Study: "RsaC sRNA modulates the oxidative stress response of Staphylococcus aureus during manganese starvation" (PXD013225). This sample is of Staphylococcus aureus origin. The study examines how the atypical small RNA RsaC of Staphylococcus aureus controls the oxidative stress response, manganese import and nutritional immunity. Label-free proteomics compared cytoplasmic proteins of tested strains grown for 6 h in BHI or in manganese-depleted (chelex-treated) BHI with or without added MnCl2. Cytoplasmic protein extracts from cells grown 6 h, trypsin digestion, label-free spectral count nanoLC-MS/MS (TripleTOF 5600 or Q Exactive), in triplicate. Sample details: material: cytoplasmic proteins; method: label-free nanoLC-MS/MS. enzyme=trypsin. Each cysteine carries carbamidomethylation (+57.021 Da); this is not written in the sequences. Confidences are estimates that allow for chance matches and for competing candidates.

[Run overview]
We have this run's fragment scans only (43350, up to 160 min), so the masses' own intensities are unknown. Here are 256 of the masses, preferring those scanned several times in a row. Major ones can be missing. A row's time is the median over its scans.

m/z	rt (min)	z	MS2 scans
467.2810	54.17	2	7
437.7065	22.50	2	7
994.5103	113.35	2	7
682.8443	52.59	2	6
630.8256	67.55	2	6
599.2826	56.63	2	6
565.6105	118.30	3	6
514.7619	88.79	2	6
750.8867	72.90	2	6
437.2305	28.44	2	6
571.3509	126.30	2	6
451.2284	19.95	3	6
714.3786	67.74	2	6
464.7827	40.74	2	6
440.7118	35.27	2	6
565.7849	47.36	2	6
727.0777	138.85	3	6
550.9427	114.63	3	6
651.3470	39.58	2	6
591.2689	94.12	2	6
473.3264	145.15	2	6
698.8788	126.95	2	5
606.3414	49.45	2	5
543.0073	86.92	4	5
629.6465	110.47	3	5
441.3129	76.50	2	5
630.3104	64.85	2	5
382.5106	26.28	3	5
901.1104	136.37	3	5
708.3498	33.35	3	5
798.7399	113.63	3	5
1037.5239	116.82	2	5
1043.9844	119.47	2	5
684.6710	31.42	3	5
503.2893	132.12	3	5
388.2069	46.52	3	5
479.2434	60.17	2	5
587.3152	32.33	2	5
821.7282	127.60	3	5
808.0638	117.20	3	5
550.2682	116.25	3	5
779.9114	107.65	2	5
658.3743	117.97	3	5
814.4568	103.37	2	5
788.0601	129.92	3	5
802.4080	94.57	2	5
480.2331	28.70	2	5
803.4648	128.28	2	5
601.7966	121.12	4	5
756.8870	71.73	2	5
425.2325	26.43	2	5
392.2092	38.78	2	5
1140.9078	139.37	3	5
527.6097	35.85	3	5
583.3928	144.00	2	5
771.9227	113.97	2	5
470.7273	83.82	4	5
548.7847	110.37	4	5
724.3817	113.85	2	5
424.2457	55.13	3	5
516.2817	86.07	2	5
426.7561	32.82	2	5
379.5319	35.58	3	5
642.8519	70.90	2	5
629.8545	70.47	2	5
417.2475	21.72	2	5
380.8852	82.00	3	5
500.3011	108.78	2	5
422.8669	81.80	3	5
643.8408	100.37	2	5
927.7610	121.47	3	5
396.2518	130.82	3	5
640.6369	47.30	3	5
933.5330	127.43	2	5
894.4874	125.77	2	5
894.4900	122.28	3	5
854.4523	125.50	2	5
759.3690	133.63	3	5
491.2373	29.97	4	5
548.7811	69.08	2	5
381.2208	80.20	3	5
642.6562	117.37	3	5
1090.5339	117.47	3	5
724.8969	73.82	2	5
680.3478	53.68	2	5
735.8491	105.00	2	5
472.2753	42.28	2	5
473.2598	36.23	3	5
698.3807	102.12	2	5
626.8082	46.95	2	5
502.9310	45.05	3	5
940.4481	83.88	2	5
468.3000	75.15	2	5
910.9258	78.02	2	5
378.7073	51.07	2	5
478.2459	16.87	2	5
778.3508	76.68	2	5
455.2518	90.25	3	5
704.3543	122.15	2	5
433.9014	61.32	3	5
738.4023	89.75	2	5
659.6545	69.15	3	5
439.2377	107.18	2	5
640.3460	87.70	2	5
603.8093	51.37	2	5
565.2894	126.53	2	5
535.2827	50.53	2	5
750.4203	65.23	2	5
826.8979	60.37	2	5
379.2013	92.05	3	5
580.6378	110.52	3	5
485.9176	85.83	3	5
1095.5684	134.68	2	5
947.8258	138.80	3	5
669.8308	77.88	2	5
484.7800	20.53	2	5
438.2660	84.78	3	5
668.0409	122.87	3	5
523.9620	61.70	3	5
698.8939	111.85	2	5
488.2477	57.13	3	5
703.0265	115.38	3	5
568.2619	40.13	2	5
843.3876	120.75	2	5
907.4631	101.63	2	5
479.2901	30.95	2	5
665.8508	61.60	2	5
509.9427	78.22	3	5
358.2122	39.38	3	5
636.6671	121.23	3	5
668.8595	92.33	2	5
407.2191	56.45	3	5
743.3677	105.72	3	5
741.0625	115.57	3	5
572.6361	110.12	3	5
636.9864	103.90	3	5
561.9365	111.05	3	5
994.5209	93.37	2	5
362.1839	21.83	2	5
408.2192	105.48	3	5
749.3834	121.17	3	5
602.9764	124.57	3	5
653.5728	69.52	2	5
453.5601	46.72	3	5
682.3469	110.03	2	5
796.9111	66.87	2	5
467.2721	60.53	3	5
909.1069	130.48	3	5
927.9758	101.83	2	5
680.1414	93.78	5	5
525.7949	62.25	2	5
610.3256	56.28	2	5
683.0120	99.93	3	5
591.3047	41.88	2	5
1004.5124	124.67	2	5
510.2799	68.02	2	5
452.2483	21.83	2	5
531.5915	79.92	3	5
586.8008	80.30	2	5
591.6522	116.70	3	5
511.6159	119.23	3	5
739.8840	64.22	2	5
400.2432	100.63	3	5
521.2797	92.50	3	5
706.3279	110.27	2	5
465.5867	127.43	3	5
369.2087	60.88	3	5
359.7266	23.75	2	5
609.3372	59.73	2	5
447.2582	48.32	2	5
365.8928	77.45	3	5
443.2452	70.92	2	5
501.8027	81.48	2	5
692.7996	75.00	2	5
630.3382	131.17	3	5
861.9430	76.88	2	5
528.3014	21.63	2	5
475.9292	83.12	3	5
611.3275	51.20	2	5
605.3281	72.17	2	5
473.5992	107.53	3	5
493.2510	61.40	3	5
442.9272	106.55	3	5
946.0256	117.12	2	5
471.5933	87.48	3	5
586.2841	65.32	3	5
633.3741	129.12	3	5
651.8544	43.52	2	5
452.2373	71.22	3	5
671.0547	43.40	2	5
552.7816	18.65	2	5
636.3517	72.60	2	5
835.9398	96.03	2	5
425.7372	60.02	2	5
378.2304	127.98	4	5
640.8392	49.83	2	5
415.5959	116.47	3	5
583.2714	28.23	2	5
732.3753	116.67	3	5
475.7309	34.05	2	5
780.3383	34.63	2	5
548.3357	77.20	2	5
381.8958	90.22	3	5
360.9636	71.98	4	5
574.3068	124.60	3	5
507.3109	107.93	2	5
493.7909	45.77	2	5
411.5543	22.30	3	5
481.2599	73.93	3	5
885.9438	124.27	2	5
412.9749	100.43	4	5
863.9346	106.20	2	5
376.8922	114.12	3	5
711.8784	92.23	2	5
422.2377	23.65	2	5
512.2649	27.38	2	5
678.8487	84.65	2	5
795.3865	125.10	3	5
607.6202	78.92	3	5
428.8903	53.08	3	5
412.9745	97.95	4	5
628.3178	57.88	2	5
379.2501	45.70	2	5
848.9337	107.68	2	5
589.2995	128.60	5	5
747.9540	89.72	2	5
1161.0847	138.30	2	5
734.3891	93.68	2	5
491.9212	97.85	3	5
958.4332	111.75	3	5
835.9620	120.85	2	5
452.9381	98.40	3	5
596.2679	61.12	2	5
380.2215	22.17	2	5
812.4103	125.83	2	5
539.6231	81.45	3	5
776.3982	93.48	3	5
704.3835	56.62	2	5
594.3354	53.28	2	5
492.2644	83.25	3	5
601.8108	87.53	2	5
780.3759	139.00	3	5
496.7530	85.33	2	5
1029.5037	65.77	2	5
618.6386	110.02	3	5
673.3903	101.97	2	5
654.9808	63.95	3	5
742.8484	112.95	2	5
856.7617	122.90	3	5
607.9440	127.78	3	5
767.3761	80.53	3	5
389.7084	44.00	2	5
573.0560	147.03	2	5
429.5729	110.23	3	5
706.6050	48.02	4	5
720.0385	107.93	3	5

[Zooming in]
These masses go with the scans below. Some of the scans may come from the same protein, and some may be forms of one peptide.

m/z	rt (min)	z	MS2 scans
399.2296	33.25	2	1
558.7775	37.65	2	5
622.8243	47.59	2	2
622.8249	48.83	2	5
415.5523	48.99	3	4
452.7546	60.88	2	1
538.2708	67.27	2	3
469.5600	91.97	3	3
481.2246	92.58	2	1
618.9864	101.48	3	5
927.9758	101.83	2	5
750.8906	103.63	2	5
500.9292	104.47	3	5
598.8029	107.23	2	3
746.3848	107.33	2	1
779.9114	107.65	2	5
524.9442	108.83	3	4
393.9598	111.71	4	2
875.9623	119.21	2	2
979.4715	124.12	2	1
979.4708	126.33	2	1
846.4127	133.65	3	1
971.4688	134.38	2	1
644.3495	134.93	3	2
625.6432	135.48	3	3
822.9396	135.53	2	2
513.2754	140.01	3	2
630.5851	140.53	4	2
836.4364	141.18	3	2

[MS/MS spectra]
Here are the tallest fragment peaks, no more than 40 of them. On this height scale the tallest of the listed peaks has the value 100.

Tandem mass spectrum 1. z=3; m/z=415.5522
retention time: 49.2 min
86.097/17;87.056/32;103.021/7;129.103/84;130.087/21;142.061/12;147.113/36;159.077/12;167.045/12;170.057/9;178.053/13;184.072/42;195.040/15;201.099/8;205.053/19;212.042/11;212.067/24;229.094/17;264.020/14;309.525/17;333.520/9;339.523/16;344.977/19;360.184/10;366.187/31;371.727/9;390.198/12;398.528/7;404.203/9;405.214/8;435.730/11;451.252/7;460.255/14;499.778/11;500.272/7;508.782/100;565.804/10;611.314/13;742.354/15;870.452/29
Annotated peaks:
147.113: y1 +K
460.255: y7++
508.782: y8++ +P
339.523: y8+++
565.804: y9++ +N
229.094: b2 +NN
129.103: y1-H2O
130.087: y1-NH3
451.252: y7-H2O++
499.778: y8-H2O++
500.272: y8-NH3++
212.067: b2-NH3
87.056: a1
201.099: a2
611.314: PERVE internal
742.354: PERVEM internal
Interpretation: NNPERVEMKK
Assignment confidence: 90%
Source protein: Large ribosomal subunit protein bL33A (rpmG1, P66227)

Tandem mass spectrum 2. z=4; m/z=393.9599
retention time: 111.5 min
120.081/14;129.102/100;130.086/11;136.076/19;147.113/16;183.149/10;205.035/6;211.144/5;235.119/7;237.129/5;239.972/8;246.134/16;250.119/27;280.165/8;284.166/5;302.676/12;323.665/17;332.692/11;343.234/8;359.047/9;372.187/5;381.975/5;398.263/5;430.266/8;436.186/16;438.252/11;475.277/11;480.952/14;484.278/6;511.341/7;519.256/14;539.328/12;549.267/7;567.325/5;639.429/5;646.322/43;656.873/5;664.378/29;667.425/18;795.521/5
Annotated peaks:
147.113: y1 +K
343.234: y3 +PV
430.266: y4 +S
567.325: y5 +H
284.166: y5++
664.378: y6 +P
332.692: y6++
372.187: b4
519.256: b5 +F
129.102: y1-H2O
130.086: y1-NH3
120.081: imm. F
136.076: imm. Y
Interpretation: GKEGFINYPHSPVK
Assignment confidence: 99%
Source protein: Acetate kinase (ackA, Q99TF2)

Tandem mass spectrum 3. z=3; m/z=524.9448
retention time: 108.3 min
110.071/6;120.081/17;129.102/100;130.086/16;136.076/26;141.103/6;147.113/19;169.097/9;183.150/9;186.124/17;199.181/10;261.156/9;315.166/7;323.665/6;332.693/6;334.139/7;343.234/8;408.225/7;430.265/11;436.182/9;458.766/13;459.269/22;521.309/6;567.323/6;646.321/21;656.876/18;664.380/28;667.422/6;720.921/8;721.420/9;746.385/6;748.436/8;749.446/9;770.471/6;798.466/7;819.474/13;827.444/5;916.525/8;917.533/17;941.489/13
Same neutral mass as scan 2, at another charge, but 3 min earlier. Shared peaks include that scan's y1, y3, y4, y5, y6 and y6++.
Annotated peaks:
147.113: y1 +K
343.234: y3 +PV
430.265: y4 +S
567.323: y5 +H
664.380: y6 +P
332.693: y6++
827.444: y7 +Y
941.489: y8 +N
186.124: b2 +GK
315.166: b3 +E
746.385: b7
129.102: y1-H2O
130.086: y1-NH3
169.097: b2-NH3
334.139: EGF internal
110.071: imm. H
120.081: imm. F
136.076: imm. Y
Interpretation: GKEGFINYPHSPVK
Assignment confidence: 99%
Source protein: Acetate kinase (ackA, Q99TF2)

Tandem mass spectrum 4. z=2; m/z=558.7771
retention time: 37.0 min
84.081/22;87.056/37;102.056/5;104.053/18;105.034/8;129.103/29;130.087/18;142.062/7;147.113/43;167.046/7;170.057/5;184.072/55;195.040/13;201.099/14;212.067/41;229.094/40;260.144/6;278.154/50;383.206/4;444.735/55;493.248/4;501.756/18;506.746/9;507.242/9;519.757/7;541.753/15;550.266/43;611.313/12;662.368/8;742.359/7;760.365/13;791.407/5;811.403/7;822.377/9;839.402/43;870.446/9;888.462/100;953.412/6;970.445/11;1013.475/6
Relative to scan 1, this peptide measures about 128.10 Da lighter. The peaks in common include scan 1's b2 and y1. Moved by the same mass, divided by the ion's charge: scan 1's y8++ to 444.735 (y7++ here), y9++ to 501.756 (y8++ here).
Annotated peaks:
147.113: y1 +K
278.154: y2 +M
662.368: y5 +RVE
791.407: y6 +E
888.462: y7 +P
444.735: y7++
501.756: y8++ +N
229.094: b2 +NN
839.402: b7
970.445: b8 +M
129.103: y1-H2O
130.087: y1-NH3
260.144: y2-H2O
870.446: y7-H2O
493.248: y8-NH3++
212.067: b2-NH3
822.377: b7-NH3
953.412: b8-NH3
87.056: a1
201.099: a2
811.403: a7
550.266: precursor-NH3++
383.206: PER internal
611.313: PERVE internal
742.359: PERVEM internal
84.081: imm. K-NH3
102.056: imm. E
104.053: imm. M
Interpretation: NNPERVEMK
Assignment confidence: 99%
Source protein: Large ribosomal subunit protein bL33A (rpmG1, P66227)

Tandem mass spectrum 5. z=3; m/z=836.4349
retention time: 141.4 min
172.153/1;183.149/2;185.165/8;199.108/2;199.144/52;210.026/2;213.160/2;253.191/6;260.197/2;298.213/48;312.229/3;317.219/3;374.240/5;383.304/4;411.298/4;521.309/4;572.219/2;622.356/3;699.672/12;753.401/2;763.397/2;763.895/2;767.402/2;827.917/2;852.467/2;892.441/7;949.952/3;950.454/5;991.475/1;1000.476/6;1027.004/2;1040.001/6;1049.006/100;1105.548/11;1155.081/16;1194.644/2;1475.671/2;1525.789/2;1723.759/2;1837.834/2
Annotated peaks:
260.197: y2 +LK
317.219: y3 +G
374.240: y4 +G
521.309: y5 +F
622.356: y6 +T
753.401: y7 +M
852.467: y8 +V
1525.789: y14
763.397: y14++
827.917: y15++ +E
892.441: y16++ +E
949.952: y17++ +D
1000.476: y18++ +T
1049.006: y19++ +P
1105.548: y20++ +I
1155.081: y21++ +V
199.144: b2 +VV
298.213: b3 +V
411.298: b4 +I
991.475: y18-H2O++
1040.001: y19-H2O++
383.304: a4
185.165: VI-CO internal
199.108: PT internal
213.160: VI internal
312.229: VVI internal
572.219: PTDEE internal
763.895: y14++ M+1
950.454: y17++ M+1
Interpretation: VVVIPTDEESMIARDVMTFGGLK
Assignment confidence: 99%
Source protein: Acetate kinase (ackA, Q99TF2)

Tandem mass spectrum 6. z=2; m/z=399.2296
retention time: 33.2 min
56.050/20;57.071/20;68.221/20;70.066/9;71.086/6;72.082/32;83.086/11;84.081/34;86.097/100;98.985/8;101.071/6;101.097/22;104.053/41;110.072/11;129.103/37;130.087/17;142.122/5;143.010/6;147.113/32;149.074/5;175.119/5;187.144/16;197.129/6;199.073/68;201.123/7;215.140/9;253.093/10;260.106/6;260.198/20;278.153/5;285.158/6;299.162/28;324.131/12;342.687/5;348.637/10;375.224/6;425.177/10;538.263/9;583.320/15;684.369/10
Annotated peaks:
147.113: y1 +K
260.198: y2 +I
375.224: y3 +D
583.320: y5 +AH
684.369: y6 +T
342.687: y6++
215.140: b2 +IT
538.263: b5 +AHD
129.103: y1-H2O
130.087: y1-NH3
197.129: b2-H2O
187.144: a2
324.131: AHD internal
425.177: TAHD internal
84.081: imm. K-NH3
86.097: imm. L/I
110.072: imm. H
Interpretation: ITAHDIK
Assignment confidence: 99%
Source protein: Acetyl-coenzyme A carboxylase carboxyl transferase subunit alpha (accA, Q99TG3)

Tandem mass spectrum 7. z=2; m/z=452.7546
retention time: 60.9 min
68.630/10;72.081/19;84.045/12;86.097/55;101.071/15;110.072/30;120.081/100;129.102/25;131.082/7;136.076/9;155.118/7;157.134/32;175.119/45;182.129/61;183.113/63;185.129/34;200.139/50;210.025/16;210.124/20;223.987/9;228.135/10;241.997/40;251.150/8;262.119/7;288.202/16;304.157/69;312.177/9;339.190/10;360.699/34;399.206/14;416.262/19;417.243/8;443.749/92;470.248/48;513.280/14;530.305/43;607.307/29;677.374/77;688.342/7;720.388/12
Annotated peaks:
175.119: y1 +R
288.202: y2 +I
416.262: y3 +Q
530.305: y4 +N
677.374: y5 +F
339.190: y5++
228.135: b2 +QV
513.280: y4-NH3
210.124: b2-H2O
101.071: a1
200.139: a2
443.749: precursor-H2O++
262.119: FN internal
72.081: imm. V
84.045: imm. Q-NH3
86.097: imm. L/I
120.081: imm. F
Interpretation: QVFNQIR
Assignment confidence: 99%
Source protein: Methionyl-tRNA formyltransferase (fmt, P64136)

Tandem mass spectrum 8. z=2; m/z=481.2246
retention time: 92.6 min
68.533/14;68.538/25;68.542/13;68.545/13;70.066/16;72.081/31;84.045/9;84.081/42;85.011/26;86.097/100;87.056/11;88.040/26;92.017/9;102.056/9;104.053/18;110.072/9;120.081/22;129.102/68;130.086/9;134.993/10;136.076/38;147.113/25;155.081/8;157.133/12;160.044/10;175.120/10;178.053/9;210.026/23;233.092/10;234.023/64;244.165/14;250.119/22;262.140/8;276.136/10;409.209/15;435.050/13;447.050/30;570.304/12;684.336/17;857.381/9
Annotated peaks:
147.113: y1 +K
262.140: y2 +D
409.209: y3 +F
684.336: y5 +FQ
129.102: y1-H2O
130.086: y1-NH3
87.056: a1
250.119: a2
84.045: imm. Q-NH3
84.081: imm. K-NH3
88.040: imm. D
120.081: imm. F
136.076: imm. Y
Interpretation: NYFQFDK
Assignment confidence: 95%
Source protein: Guanine permease (CV021_17900, A0A7Z1MWQ0)

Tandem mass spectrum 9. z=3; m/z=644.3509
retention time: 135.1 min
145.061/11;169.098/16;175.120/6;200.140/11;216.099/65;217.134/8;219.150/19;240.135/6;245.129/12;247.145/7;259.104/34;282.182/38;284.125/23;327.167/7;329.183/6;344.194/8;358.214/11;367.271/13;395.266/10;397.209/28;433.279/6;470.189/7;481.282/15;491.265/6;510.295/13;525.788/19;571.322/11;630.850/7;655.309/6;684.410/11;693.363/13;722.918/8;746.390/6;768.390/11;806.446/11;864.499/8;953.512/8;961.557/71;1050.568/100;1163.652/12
Annotated peaks:
433.279: y4
693.363: y6 +ME
806.446: y7 +I
953.512: y8 +F
1050.568: y9 +P
525.788: y9++
1163.652: y10 +I
722.918: y13++ +PAL
145.061: b2 +SG
259.104: b3 +N
655.309: b7
768.390: b8 +L
470.189: b5-NH3
282.182: PAL internal
284.125: DPA internal
358.214: IPF internal
395.266: PALI internal
397.209: IDPA internal
746.390: PFIMEK internal
Interpretation: SGNIDPALIPFIMEKTGK
Assignment confidence: 85%
Other possibilities: SGNLDPALIPFIMEKTGK, probability 15%
Leucine and isoleucine cannot be told apart here.
Source protein: Acetate kinase (ackA, Q99TF2)

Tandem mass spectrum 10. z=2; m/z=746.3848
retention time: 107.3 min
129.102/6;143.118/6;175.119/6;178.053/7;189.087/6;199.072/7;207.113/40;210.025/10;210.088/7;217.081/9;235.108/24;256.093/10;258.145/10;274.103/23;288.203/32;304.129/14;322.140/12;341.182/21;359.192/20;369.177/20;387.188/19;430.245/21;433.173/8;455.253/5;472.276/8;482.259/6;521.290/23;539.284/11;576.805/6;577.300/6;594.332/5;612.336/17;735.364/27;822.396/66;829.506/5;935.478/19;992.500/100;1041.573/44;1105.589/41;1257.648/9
Annotated peaks:
175.119: y1 +R
288.203: y2 +L
577.300: y5 +SSD
735.364: y7 +GT
822.396: y8 +S
935.478: y9 +L
992.500: y10 +G
1105.589: y11 +L
217.081: b2 +ES
274.103: b3 +G
387.188: b4 +L
199.072: b2-H2O
256.093: b3-H2O
369.177: b4-H2O
482.259: b5-H2O
539.284: b6-H2O
189.087: a2
359.192: a4
258.145: SGL internal
Interpretation: ESGLLGLSGTSSDLR
Assignment confidence: 99%
Source protein: Acetate kinase (ackA, Q99TF2)

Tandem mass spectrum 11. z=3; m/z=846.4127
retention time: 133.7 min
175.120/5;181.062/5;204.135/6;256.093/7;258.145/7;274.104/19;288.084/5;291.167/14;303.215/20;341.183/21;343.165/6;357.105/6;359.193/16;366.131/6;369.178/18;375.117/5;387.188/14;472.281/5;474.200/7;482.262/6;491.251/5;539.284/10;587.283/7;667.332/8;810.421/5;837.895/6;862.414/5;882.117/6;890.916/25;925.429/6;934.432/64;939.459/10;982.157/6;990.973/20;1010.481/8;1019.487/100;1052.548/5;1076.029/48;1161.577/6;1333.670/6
Compared with scan 10, this peptide measures about 1045.46 Da heavier. The peaks in common include that scan's b3 and b4. Shifted by that mass: scan 10's y2 to 1333.670 (y12 here).
Annotated peaks:
204.135: y2 +GK
291.167: y3 +S
491.251: y5 +AE
1333.670: y12
667.332: y12++
862.414: y16++
890.916: y17++ +G
934.432: y18++ +S
990.973: y19++ +L
1019.487: y20++ +G
1076.029: y21++ +L
274.104: b3 +ESG
387.188: b4 +L
925.429: y18-H2O++
1010.481: y20-H2O++
256.093: b3-H2O
369.178: b4-H2O
482.262: b5-H2O
539.284: b6-H2O
359.193: a4
258.145: SGL internal
Interpretation: ESGLLGLSGTSSDLRDLSEEAESGK
Assignment confidence: 90%
Source protein: Acetate kinase (ackA, Q99TF2)

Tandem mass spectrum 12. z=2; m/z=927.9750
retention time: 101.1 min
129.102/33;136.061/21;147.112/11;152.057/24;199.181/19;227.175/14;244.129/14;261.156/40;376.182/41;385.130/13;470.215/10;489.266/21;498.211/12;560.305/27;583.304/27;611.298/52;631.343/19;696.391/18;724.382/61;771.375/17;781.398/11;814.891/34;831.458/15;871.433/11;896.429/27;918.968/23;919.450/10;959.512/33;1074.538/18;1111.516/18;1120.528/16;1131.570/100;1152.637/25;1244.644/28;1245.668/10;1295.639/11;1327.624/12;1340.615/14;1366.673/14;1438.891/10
Annotated peaks:
147.112: y1 +K
261.156: y3 +GG
376.182: y4 +D
489.266: y5 +I
560.305: y6 +A
631.343: y7 +A
831.458: y9 +SI
959.512: y11 +GA
1074.538: y12 +N[+0.9840]
1131.570: y13 +G
1244.644: y14 +I
771.375: y16++ +CH
814.891: y17++ +S
871.433: y18++ +I
227.175: b2 +II
611.298: b5 +SCH
724.382: b6 +I
781.398: b7 +G
896.429: b8 +N[+0.9840]
1111.516: b11 +GAS
1295.639: b13 +IA
1366.673: b14 +A
129.102: y1-H2O
244.129: y3-NH3
199.181: a2
583.304: a5
918.968: precursor-H2O++
919.450: precursor-NH3++
385.130: SCH internal
498.211: ISCH internal
Interpretation: IISCHIGN[+0.9840]GASIAAIDGGK
Assignment confidence: 99%
Source protein: Acetate kinase (ackA, Q99TF2)

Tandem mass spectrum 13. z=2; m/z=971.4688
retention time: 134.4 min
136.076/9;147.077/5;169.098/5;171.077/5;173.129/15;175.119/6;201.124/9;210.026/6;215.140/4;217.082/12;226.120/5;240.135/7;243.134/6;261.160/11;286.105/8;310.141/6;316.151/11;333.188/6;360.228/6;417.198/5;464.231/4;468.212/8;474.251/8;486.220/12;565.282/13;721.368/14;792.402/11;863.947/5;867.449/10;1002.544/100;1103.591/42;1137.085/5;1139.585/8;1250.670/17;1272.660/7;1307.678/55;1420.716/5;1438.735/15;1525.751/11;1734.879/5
Annotated peaks:
175.119: y1 +R
333.188: y3 +GT
464.231: y4 +M
565.282: y5 +T
721.368: y7 +GV
792.402: y8 +A
1002.544: y10 +PL
1103.591: y11 +T
1250.670: y12 +F
1307.678: y13 +G
1438.735: y14 +M
1525.751: y15 +S
201.124: b2 +SI
316.151: b3 +D
417.198: b4 +T
1420.716: y14-H2O
486.220: b5-H2O
173.129: a2
217.082: DT internal
Interpretation: SIDTSMGFTPLAGVTMGTR
Assignment confidence: 90%
Source protein: Acetate kinase (ackA, Q99TF2)

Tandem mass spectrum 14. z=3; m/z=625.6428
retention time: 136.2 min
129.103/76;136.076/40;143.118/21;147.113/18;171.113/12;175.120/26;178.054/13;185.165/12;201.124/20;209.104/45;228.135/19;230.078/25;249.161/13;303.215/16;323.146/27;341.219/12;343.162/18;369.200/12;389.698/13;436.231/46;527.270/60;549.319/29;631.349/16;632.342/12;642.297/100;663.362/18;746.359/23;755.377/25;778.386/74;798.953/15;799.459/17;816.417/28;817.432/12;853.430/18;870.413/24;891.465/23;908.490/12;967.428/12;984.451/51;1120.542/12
Annotated peaks:
175.120: y1 +R
369.200: y3 +GH
527.270: y5 +GT
642.297: y6 +D
755.377: y7 +I
870.413: y8 +D
984.451: y9 +N
209.104: b2 +AH
323.146: b3 +N
436.231: b4 +I
549.319: b5 +I
663.362: b6 +N
778.386: b7 +D
389.698: b7++
891.465: b8 +I
1120.542: b10 +ND
967.428: y9-NH3
228.135: NI internal
230.078: ND internal
341.219: NII internal
343.162: IND internal
Interpretation: AHNIINDINDIDGTGHR
Assignment confidence: 99%
Source protein: Acetate kinase (ackA, Q99TF2)

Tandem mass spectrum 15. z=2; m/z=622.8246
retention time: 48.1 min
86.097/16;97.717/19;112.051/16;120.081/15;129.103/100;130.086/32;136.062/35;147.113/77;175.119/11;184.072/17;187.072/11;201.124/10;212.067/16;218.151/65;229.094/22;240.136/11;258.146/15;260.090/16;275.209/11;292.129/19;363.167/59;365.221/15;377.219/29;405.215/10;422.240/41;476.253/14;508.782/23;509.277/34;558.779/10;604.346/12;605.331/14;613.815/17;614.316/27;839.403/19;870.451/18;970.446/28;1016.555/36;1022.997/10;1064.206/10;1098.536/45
Same neutral mass as scan 1, at another charge. The peaks in common include that scan's b2, y1 and y8++.
Annotated peaks:
147.113: y1 +K
275.209: y2 +K
1016.555: y8
508.782: y8++
229.094: b2 +NN
839.403: b7
970.446: b8 +M
1098.536: b9 +K
129.103: y1-H2O
130.086: y1-NH3
212.067: b2-NH3
613.815: precursor-H2O++
614.316: precursor-NH3++
Interpretation: NNPERVEMKK
Assignment confidence: 90%
Source protein: Large ribosomal subunit protein bL33A (rpmG1, P66227)

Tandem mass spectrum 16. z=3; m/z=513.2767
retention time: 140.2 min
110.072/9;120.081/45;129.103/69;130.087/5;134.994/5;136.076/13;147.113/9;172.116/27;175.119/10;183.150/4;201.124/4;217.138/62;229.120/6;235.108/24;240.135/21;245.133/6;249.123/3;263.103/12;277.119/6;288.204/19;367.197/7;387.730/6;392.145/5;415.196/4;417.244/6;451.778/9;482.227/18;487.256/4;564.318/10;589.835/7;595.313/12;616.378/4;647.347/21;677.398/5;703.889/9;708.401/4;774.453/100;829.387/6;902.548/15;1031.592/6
Annotated peaks:
175.119: y1 +R
288.204: y2 +I
417.244: y3 +E
564.318: y4 +F
677.398: y5 +L
774.453: y6 +P
387.730: y6++
902.548: y7 +K
451.778: y7++
1031.592: y8 +E
589.835: y9++ +F
647.347: y10++ +D
703.889: y11++ +L
245.133: b2 +ML
217.138: a2
201.124: LD-CO internal
229.120: LD internal
235.108: DF-CO internal
249.123: FE-CO internal
263.103: DF internal
277.119: FE internal
392.145: DFE internal
487.256: PLFE internal
120.081: imm. F
Interpretation: MLDFEKPLFEIR
Assignment confidence: 99%
Source protein: Acetyl-coenzyme A carboxylase carboxyl transferase subunit alpha (accA, Q99TG3)

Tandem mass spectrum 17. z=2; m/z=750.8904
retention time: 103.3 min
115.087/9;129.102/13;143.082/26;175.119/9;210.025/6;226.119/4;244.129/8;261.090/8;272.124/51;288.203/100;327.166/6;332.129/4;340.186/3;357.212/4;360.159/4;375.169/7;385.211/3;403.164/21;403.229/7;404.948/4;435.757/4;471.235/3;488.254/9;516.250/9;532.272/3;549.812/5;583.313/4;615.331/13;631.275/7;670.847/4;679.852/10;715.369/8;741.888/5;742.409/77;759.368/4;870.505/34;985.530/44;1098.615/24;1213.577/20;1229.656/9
Annotated peaks:
175.119: y1 +R
288.203: y2 +L
403.229: y3 +D
532.272: y4 +E
742.409: y6 +PI
870.505: y7 +K
435.757: y7++
985.530: y8 +D
1098.615: y9 +L
549.812: y9++
1229.656: y10 +M
615.331: y10++
679.852: y11++ +E
715.369: y12++ +A
143.082: b2 +AA
272.124: b3 +E
403.164: b4 +M
516.250: b5 +L
631.275: b6 +D
759.368: b7 +K
1213.577: b11
670.847: y11-H2O++
115.087: a2
244.129: a3
375.169: a4
488.254: a5
741.888: precursor-H2O++
261.090: EM internal
332.129: AEM internal
340.186: PIE internal
357.212: LDK internal
360.159: MLD internal
Interpretation: AAEMLDKPIEDLR
Assignment confidence: 99%
Source protein: Acetate kinase (ackA, Q99TF2)

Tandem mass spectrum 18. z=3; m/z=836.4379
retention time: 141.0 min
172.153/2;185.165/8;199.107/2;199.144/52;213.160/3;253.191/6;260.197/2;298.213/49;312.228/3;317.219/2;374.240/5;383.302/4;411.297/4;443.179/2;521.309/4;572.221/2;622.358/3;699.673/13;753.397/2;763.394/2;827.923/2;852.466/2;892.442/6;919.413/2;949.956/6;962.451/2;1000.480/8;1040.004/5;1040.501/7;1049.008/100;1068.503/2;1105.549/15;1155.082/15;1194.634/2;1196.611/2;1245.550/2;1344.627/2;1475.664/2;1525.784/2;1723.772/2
The same precursor as scan 5 and at about the same time. Recurring here: that scan's y14++, y15++, y16++, y17++, y18++, y19++, y20++ and y21++.
Annotated peaks:
260.197: y2 +LK
317.219: y3 +G
374.240: y4 +G
521.309: y5 +F
622.358: y6 +T
753.397: y7 +M
852.466: y8 +V
1194.634: y11 +ARD
1525.784: y14 +SMI
763.394: y14++
827.923: y15++ +E
892.442: y16++ +E
949.956: y17++ +D
1000.480: y18++ +T
1049.008: y19++ +P
1105.549: y20++ +I
1155.082: y21++ +V
199.144: b2 +VV
298.213: b3 +V
411.297: b4 +I
1040.004: y19-H2O++
1040.501: y19-NH3++
383.302: a4
185.165: VI-CO internal
199.107: PT internal
213.160: VI internal
312.228: VVI internal
443.179: PTDE internal
572.221: PTDEE internal
Interpretation: VVVIPTDEESMIARDVMTFGGLK
Assignment confidence: 99%
Source protein: Acetate kinase (ackA, Q99TF2)

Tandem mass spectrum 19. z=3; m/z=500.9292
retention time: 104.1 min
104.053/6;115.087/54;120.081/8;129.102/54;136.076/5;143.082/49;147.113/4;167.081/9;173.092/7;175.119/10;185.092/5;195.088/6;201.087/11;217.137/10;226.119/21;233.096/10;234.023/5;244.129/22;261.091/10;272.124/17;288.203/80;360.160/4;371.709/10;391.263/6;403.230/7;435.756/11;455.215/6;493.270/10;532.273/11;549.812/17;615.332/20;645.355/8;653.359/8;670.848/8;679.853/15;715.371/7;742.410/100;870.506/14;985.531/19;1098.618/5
The same neutral mass as scan 17, in a different charge state. The peaks in common include scan 17's y7, y7++, y8, y9, y9++, y10++, y11++ and y12++.
Annotated peaks:
175.119: y1 +R
288.203: y2 +L
403.230: y3 +D
532.273: y4 +E
645.355: y5 +I
742.410: y6 +P
371.709: y6++
870.506: y7 +K
435.756: y7++
985.531: y8 +D
493.270: y8++
1098.618: y9 +L
549.812: y9++
615.332: y10++ +M
679.853: y11++ +E
715.371: y12++ +A
143.082: b2 +AA
272.124: b3 +E
670.848: y11-H2O++
115.087: a2
244.129: a3
173.092: AE-CO internal
201.087: AE internal
233.096: EM-CO internal
261.091: EM internal
360.160: MLD internal
455.215: PIED internal
104.053: imm. M
Interpretation: AAEMLDKPIEDLR
Assignment confidence: 99%
Source protein: Acetate kinase (ackA, Q99TF2)

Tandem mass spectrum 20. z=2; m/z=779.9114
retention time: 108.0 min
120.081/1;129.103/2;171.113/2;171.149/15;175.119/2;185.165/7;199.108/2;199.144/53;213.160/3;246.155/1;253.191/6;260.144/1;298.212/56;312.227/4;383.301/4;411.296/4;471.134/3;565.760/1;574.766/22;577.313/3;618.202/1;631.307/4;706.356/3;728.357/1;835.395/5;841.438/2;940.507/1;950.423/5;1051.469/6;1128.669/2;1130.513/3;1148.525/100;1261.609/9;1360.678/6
Compared with scan 5, the neutral mass is about 948.47 Da lighter. Recurring here: that scan's b2, b3 and b4. Shifted by that mass, divided by the ion's charge: that scan's y14 to 577.313 (y5 here), y19++ to 574.766 (y10++ here), y20++ to 631.307 (y11++ here).
Annotated peaks:
175.119: y1 +R
246.155: y2 +A
577.313: y5 +SMI
706.356: y6 +E
835.395: y7 +E
950.423: y8 +D
1051.469: y9 +T
1148.525: y10 +P
574.766: y10++
1261.609: y11 +I
631.307: y11++
1360.678: y12 +V
199.144: b2 +VV
298.212: b3 +V
411.296: b4 +I
1130.513: y10-H2O
565.760: y10-H2O++
171.149: a2
383.301: a4
171.113: PT-CO internal
185.165: VI-CO internal
199.108: PT internal
213.160: VI internal
312.227: VVI internal
Interpretation: VVVIPTDEESMIAR
Assignment confidence: 99%
Source protein: Acetate kinase (ackA, Q99TF2)

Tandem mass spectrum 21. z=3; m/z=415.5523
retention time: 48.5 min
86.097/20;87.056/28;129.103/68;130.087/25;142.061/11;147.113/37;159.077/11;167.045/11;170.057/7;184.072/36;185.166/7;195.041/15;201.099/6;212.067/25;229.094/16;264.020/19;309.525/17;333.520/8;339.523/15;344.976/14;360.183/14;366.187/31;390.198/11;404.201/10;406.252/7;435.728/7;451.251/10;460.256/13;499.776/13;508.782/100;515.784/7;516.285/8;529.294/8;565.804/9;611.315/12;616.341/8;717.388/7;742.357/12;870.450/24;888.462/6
Same precursor as scan 1. Recurring here: scan 1's b2, y1, y7++, y8++, y8+++ and y9++.
Annotated peaks:
147.113: y1 +K
406.252: y3 +MK
460.256: y7++
508.782: y8++ +P
339.523: y8+++
565.804: y9++ +N
229.094: b2 +NN
129.103: y1-H2O
130.087: y1-NH3
451.251: y7-H2O++
499.776: y8-H2O++
212.067: b2-NH3
87.056: a1
201.099: a2
611.315: PERVE internal
742.357: PERVEM internal
Interpretation: NNPERVEMKK
Assignment confidence: 99%
Source protein: Large ribosomal subunit protein bL33A (rpmG1, P66227)

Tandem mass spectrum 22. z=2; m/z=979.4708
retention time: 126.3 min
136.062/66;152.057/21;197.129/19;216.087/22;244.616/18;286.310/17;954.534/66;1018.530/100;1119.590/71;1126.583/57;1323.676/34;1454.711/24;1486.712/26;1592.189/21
Against scan 13, the neutral mass is about 16.00 Da heavier. Moved by the same mass: that scan's y10 to 1018.530, y11 to 1119.590, y13 to 1323.676, y14 to 1454.711.
Annotated peaks:
1018.530: y10
1119.590: y11 +T
1323.676: y13 +GF
1454.711: y14 +M
954.534: y10-CH4SO
Interpretation: SIDTSMGFTPLAGVTM[+15.9949]GTR
Assignment confidence: 60%
Source protein: Acetate kinase (ackA, Q99TF2), if the peptide is right

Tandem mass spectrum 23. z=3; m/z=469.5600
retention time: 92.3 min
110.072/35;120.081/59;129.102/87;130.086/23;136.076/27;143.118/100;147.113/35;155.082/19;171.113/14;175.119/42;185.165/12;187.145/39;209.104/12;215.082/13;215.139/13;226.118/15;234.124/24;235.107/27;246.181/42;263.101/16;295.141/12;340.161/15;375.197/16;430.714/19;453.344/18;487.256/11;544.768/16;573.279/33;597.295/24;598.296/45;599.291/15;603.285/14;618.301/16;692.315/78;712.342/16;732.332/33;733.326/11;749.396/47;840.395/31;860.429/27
Annotated peaks:
147.113: y1 +K
749.396: y6
375.197: y6++
544.768: y9++ +MAH
573.279: y10++ +G
129.102: y1-H2O
130.086: y1-NH3
234.124: a2
603.285: PEGYR internal
110.072: imm. H
120.081: imm. F
136.076: imm. Y
Interpretation: NFGMAHPEGYRK
Assignment confidence: 90%
Source protein: Acetyl-coenzyme A carboxylase carboxyl transferase subunit alpha (accA, Q99TG3)

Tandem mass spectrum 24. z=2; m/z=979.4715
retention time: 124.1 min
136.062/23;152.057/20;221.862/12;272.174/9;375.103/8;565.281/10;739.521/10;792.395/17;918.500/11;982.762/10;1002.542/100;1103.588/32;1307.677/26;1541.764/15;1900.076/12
Compared with scan 13, the neutral mass is about 16.01 Da heavier. The peaks in common include that scan's y5, y8, y10, y11 and y13. Moved by the same mass: scan 13's y15 to 1541.764.
Annotated peaks:
565.281: y5
792.395: y8 +AGV
1002.542: y10 +PL
1103.588: y11 +T
1307.677: y13 +GF
1541.764: y15 +SM[+15.9949]
Interpretation: SIDTSM[+15.9949]GFTPLAGVTMGTR
Assignment confidence: 90%
Source protein: Acetate kinase (ackA, Q99TF2)

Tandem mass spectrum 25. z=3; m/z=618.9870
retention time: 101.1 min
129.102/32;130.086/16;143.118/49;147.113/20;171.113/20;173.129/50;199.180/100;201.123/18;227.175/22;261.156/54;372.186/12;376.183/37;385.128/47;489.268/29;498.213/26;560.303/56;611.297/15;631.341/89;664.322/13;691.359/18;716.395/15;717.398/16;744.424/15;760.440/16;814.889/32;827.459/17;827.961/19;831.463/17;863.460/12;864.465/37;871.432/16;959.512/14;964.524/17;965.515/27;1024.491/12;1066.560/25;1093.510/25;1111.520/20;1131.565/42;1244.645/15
Same neutral mass as scan 12, at another charge and at about the same time. Recurring here: that scan's y6, y7, y9, y11, y13, y14, y17++ and y18++.
Annotated peaks:
147.113: y1 +K
261.156: y3 +GG
376.183: y4 +D
489.268: y5 +I
560.303: y6 +A
631.341: y7 +A
744.424: y8 +I
831.463: y9 +S
959.512: y11 +GA
1131.565: y13 +GN[+0.9840]
1244.645: y14 +I
691.359: y15++ +H
814.889: y17++ +SC
871.432: y18++ +I
227.175: b2 +II
611.297: b5 +SCH
1024.491: b10
1111.520: b11 +S
129.102: y1-H2O
130.086: y1-NH3
1093.510: b11-H2O
199.180: a2
143.118: IG-CO internal
171.113: IG internal
173.129: IS-CO internal
201.123: IS internal
385.128: SCH internal
498.213: ISCH internal
Interpretation: IISCHIGN[+0.9840]GASIAAIDGGK
Assignment confidence: 95%
Source protein: Acetate kinase (ackA, Q99TF2)

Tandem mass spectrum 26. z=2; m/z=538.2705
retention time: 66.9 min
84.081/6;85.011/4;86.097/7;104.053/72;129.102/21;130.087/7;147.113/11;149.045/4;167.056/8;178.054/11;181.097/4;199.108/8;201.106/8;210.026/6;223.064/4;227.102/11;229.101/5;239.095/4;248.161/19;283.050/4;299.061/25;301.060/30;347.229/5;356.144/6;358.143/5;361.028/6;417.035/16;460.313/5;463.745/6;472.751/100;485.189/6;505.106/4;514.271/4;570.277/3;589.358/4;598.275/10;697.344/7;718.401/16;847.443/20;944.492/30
Annotated peaks:
147.113: y1 +K
248.161: y2 +T
347.229: y3 +V
460.313: y4 +L
589.358: y5 +E
718.401: y6 +E
847.443: y7 +E
944.492: y8 +P
472.751: y8++
229.101: b2 +MP
358.143: b3 +E
129.102: y1-H2O
130.087: y1-NH3
463.745: y8-H2O++
201.106: a2
199.108: PE-CO internal
227.102: PE internal
356.144: PEE internal
485.189: PEEE internal
598.275: PEEEL internal
697.344: PEEELV internal
84.081: imm. K-NH3
86.097: imm. L/I
104.053: imm. M
Interpretation: MPEEELVTK
Assignment confidence: 99%
Source protein: Acetate kinase (ackA, Q99TF2)

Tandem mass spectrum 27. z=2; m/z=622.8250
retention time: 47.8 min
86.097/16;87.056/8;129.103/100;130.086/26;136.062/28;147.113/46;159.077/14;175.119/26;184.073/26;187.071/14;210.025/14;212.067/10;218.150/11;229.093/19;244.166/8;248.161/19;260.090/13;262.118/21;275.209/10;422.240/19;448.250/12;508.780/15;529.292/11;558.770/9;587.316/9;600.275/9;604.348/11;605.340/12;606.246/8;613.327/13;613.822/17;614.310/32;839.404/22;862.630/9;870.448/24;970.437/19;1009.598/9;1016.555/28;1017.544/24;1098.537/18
Same neutral mass as scan 21, in a different charge state. The peaks in common include scan 21's b2, y1 and y8++.
Annotated peaks:
147.113: y1 +K
275.209: y2 +K
1016.555: y8
508.780: y8++
229.093: b2 +NN
839.404: b7
970.437: b8 +M
1098.537: b9 +K
129.103: y1-H2O
130.086: y1-NH3
212.067: b2-NH3
87.056: a1
613.822: precursor-H2O++
614.310: precursor-NH3++
Interpretation: NNPERVEMKK
Assignment confidence: 90%
Source protein: Large ribosomal subunit protein bL33A (rpmG1, P66227)

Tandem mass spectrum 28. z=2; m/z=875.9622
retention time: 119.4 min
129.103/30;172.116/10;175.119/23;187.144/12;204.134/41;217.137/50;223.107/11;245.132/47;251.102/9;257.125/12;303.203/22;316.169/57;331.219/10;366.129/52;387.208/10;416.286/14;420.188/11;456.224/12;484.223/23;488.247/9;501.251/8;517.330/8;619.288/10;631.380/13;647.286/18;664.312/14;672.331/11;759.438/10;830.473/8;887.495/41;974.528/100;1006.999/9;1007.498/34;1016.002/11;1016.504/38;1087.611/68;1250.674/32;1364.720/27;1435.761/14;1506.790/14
Annotated peaks:
204.134: y2 +GK
303.203: y3 +V
416.286: y4 +L
517.330: y5 +T
631.380: y6 +N
759.438: y7 +Q
830.473: y8 +A
887.495: y9 +G
974.528: y10 +S
1087.611: y11 +L
1250.674: y12 +Y
1364.720: y13 +N
1435.761: y14 +A
1506.790: y15 +A
245.132: b2 +ML
316.169: b3 +A
387.208: b4 +A
501.251: b5 +N
664.312: b6 +Y
129.103: y1-H2O
484.223: b5-NH3
647.286: b6-NH3
217.137: a2
257.125: AAN internal
420.188: AANY internal
Interpretation: MLAANYLSGAQNTLVGK
Assignment confidence: 99%
Source protein: Methionyl-tRNA formyltransferase (fmt, P64136)

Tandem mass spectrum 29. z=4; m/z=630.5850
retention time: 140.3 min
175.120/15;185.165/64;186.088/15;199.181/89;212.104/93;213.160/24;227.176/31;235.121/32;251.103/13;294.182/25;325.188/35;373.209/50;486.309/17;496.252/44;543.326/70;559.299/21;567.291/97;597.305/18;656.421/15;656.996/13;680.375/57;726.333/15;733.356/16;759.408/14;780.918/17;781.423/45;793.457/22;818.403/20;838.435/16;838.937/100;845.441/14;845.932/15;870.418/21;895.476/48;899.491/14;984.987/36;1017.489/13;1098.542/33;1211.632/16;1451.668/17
Annotated peaks:
373.209: y3 +PEK
733.356: y6 +QTM
870.418: y7 +H
1017.489: y8 +F
1451.668: y12
726.333: y12++
818.403: y14++ +AI
984.987: y17++ +PHV
656.996: y17+++
1098.542: y19++ +NI
227.176: b2 +LL
199.181: a2
325.188: LPN internal
559.299: PNIPH internal
Interpretation: LLPNIPHVAIFDTAFHQTMPEK
Assignment confidence: 90%
Source protein: Acetate kinase (ackA, Q99TF2)

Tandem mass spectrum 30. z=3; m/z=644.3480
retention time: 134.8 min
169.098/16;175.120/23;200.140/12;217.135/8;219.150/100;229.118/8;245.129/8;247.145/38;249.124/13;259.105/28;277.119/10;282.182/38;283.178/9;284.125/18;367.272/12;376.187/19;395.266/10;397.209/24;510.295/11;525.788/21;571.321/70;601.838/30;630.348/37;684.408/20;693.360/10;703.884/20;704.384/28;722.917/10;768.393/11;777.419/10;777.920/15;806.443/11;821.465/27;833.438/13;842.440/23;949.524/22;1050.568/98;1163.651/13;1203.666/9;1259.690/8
Same precursor as scan 9 and at about the same time. The peaks in common include that scan's b3, b8, y6, y7, y9, y9++, y10 and y13++.
Annotated peaks:
693.360: y6
806.443: y7 +I
1050.568: y9 +PF
525.788: y9++
1163.651: y10 +I
722.917: y13++ +PAL
259.105: b3 +SGN
768.393: b8
282.182: PAL internal
284.125: DPA internal
395.266: PALI internal
397.209: IDPA internal
Interpretation: SGNIDPALIPFIMEKTGK
Assignment confidence: 75%
Other possibilities: SGNLDPALIPFIMEKTGK, probability 10%
Leucine and isoleucine cannot be told apart here.
Source protein: Acetate kinase (ackA, Q99TF2)
Probable second peptide in the scan: FVEFFGPGVQHLPLADR [z=3] - y1 175.120, b2 247.145, b3 376.187, y5 571.321, y6 684.408, y7 821.465, y8 949.524, y12 1259.690

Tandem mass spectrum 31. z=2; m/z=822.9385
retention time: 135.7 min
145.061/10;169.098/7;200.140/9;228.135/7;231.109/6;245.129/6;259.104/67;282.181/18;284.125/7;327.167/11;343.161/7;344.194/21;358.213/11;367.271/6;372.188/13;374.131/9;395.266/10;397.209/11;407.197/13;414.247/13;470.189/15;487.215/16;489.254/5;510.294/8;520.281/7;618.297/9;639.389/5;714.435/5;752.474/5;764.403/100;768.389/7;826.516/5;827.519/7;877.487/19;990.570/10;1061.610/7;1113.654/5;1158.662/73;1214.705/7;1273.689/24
Compared with scan 9, this peptide measures about 286.17 Da lighter. The peaks in common include scan 9's b2, b3 and b8. Shifted by that mass: scan 9's y6 to 407.197 (y3 here), y7 to 520.281 (y4 here), y9 to 764.403 (y6 here), y10 to 877.487 (y7 here).
Annotated peaks:
407.197: y3 +MEK
520.281: y4 +I
764.403: y6 +PF
877.487: y7 +I
990.570: y8 +L
1061.610: y9 +A
1158.662: y10 +P
1273.689: y11 +D
145.061: b2 +SG
259.104: b3 +N
372.188: b4 +I
487.215: b5 +D
768.389: b8 +PAL
470.189: b5-NH3
231.109: a3
344.194: a4
169.098: PA internal
200.140: NI-CO internal
228.135: NI internal
245.129: PF internal
282.181: PAL internal
284.125: DPA internal
343.161: NID internal
358.213: IPF internal
395.266: PALI internal
397.209: IDPA internal
489.254: PFIM internal
618.297: PFIME internal
639.389: PALIPF internal
Interpretation: SGNIDPALIPFIMEK
Assignment confidence: 85%
Other possibilities: SGNLDPALIPFIMEK, probability 15%
Leucine and isoleucine cannot be told apart here.
Source protein: Acetate kinase (ackA, Q99TF2)

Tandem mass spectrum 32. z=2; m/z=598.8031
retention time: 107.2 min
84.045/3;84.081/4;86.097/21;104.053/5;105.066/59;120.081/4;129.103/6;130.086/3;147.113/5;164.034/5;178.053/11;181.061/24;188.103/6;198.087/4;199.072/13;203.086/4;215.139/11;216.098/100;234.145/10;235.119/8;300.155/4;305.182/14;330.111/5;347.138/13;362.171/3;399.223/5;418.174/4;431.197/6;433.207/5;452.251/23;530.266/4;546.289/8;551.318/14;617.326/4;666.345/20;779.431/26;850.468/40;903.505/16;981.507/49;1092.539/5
Annotated peaks:
147.113: y1 +K
234.145: y2 +S
305.182: y3 +A
452.251: y4 +F
551.318: y5 +V
666.345: y6 +D
779.431: y7 +L
850.468: y8 +A
981.507: y9 +M
216.098: b2 +SQ
347.138: b3 +M
418.174: b4 +A
129.103: y1-H2O
130.086: y1-NH3
1092.539: y10-NH3
198.087: b2-H2O
199.072: b2-NH3
330.111: b3-NH3
188.103: a2
203.086: MA internal
300.155: ALD internal
362.171: DVF internal
399.223: ALDV internal
431.197: MALD internal
433.207: DVFA internal
84.045: imm. Q-NH3
84.081: imm. K-NH3
86.097: imm. L/I
104.053: imm. M
120.081: imm. F
Interpretation: SQMALDVFASK
Assignment confidence: 99%
Source protein: Acetate kinase (ackA, Q99TF2)

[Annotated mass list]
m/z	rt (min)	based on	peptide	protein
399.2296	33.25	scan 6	ITAHDIK	accA
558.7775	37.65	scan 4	NNPERVEMK	rpmG1
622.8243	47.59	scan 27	NNPERVEMKK	rpmG1
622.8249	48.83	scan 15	NNPERVEMKK	rpmG1
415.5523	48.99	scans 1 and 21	NNPERVEMKK	rpmG1
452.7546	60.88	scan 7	QVFNQIR	fmt
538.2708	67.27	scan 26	MPEEELVTK	ackA
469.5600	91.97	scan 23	NFGMAHPEGYRK	accA
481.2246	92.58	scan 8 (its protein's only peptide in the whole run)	NYFQFDK	Guanine permease (A0A7Z1MWQ0) (rests on one peptide)
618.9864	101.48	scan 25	IISCHIGN[+0.9840]GASIAAIDGGK	ackA
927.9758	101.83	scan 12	IISCHIGN[+0.9840]GASIAAIDGGK	ackA
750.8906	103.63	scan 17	AAEMLDKPIEDLR	ackA
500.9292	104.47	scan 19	AAEMLDKPIEDLR	ackA
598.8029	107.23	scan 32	SQMALDVFASK	ackA
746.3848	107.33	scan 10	ESGLLGLSGTSSDLR	ackA
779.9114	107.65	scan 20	VVVIPTDEESMIAR	ackA
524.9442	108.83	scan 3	GKEGFINYPHSPVK	ackA
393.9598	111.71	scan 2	GKEGFINYPHSPVK	ackA
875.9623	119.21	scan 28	MLAANYLSGAQNTLVGK	fmt
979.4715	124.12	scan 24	SIDTSM[+15.9949]GFTPLAGVTMGTR	ackA
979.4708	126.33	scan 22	SIDTSMGFTPLAGVTM[+15.9949]GTR (uncertain)	ackA, if the peptide is right
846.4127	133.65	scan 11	ESGLLGLSGTSSDLRDLSEEAESGK	ackA
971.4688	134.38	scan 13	SIDTSMGFTPLAGVTMGTR	ackA
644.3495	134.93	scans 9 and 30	SGNIDPALIPFIMEKTGK	ackA
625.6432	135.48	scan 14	AHNIINDINDIDGTGHR	ackA
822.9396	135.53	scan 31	SGNIDPALIPFIMEK	ackA
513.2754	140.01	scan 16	MLDFEKPLFEIR	accA
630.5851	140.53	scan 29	LLPNIPHVAIFDTAFHQTMPEK	ackA
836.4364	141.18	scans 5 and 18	VVVIPTDEESMIARDVMTFGGLK	ackA

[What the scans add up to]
- Scans 1, 4, 15, 21 and 27: 2 peptides of Large ribosomal subunit protein bL33A (rpmG1, P66227). These scans cover residues 25-34 of its 49 residues.
- Scans 2, 3, 5, 9, 10, 11, 12, 13, 14, 17, 18, 19, 20, 24, 25, 26, 29, 30, 31 and 32: 14 peptides of Acetate kinase (ackA, Q99TF2). These scans cover residues 22-30, 74-90, 136-157, 190-258, 270-294, 297-307 and 364-400 of its 400 residues. Scan 22 may belong here too.
- Scans 6, 16 and 23: 3 peptides of Acetyl-coenzyme A carboxylase carboxyl transferase subunit alpha (accA, Q99TG3). These scans cover residues 1-12, 124-135 and 246-252 of its 314 residues.
- Scans 7 and 28: 2 peptides of Methionyl-tRNA formyltransferase (fmt, P64136). These scans cover residues 219-225 and 292-308 of its 311 residues.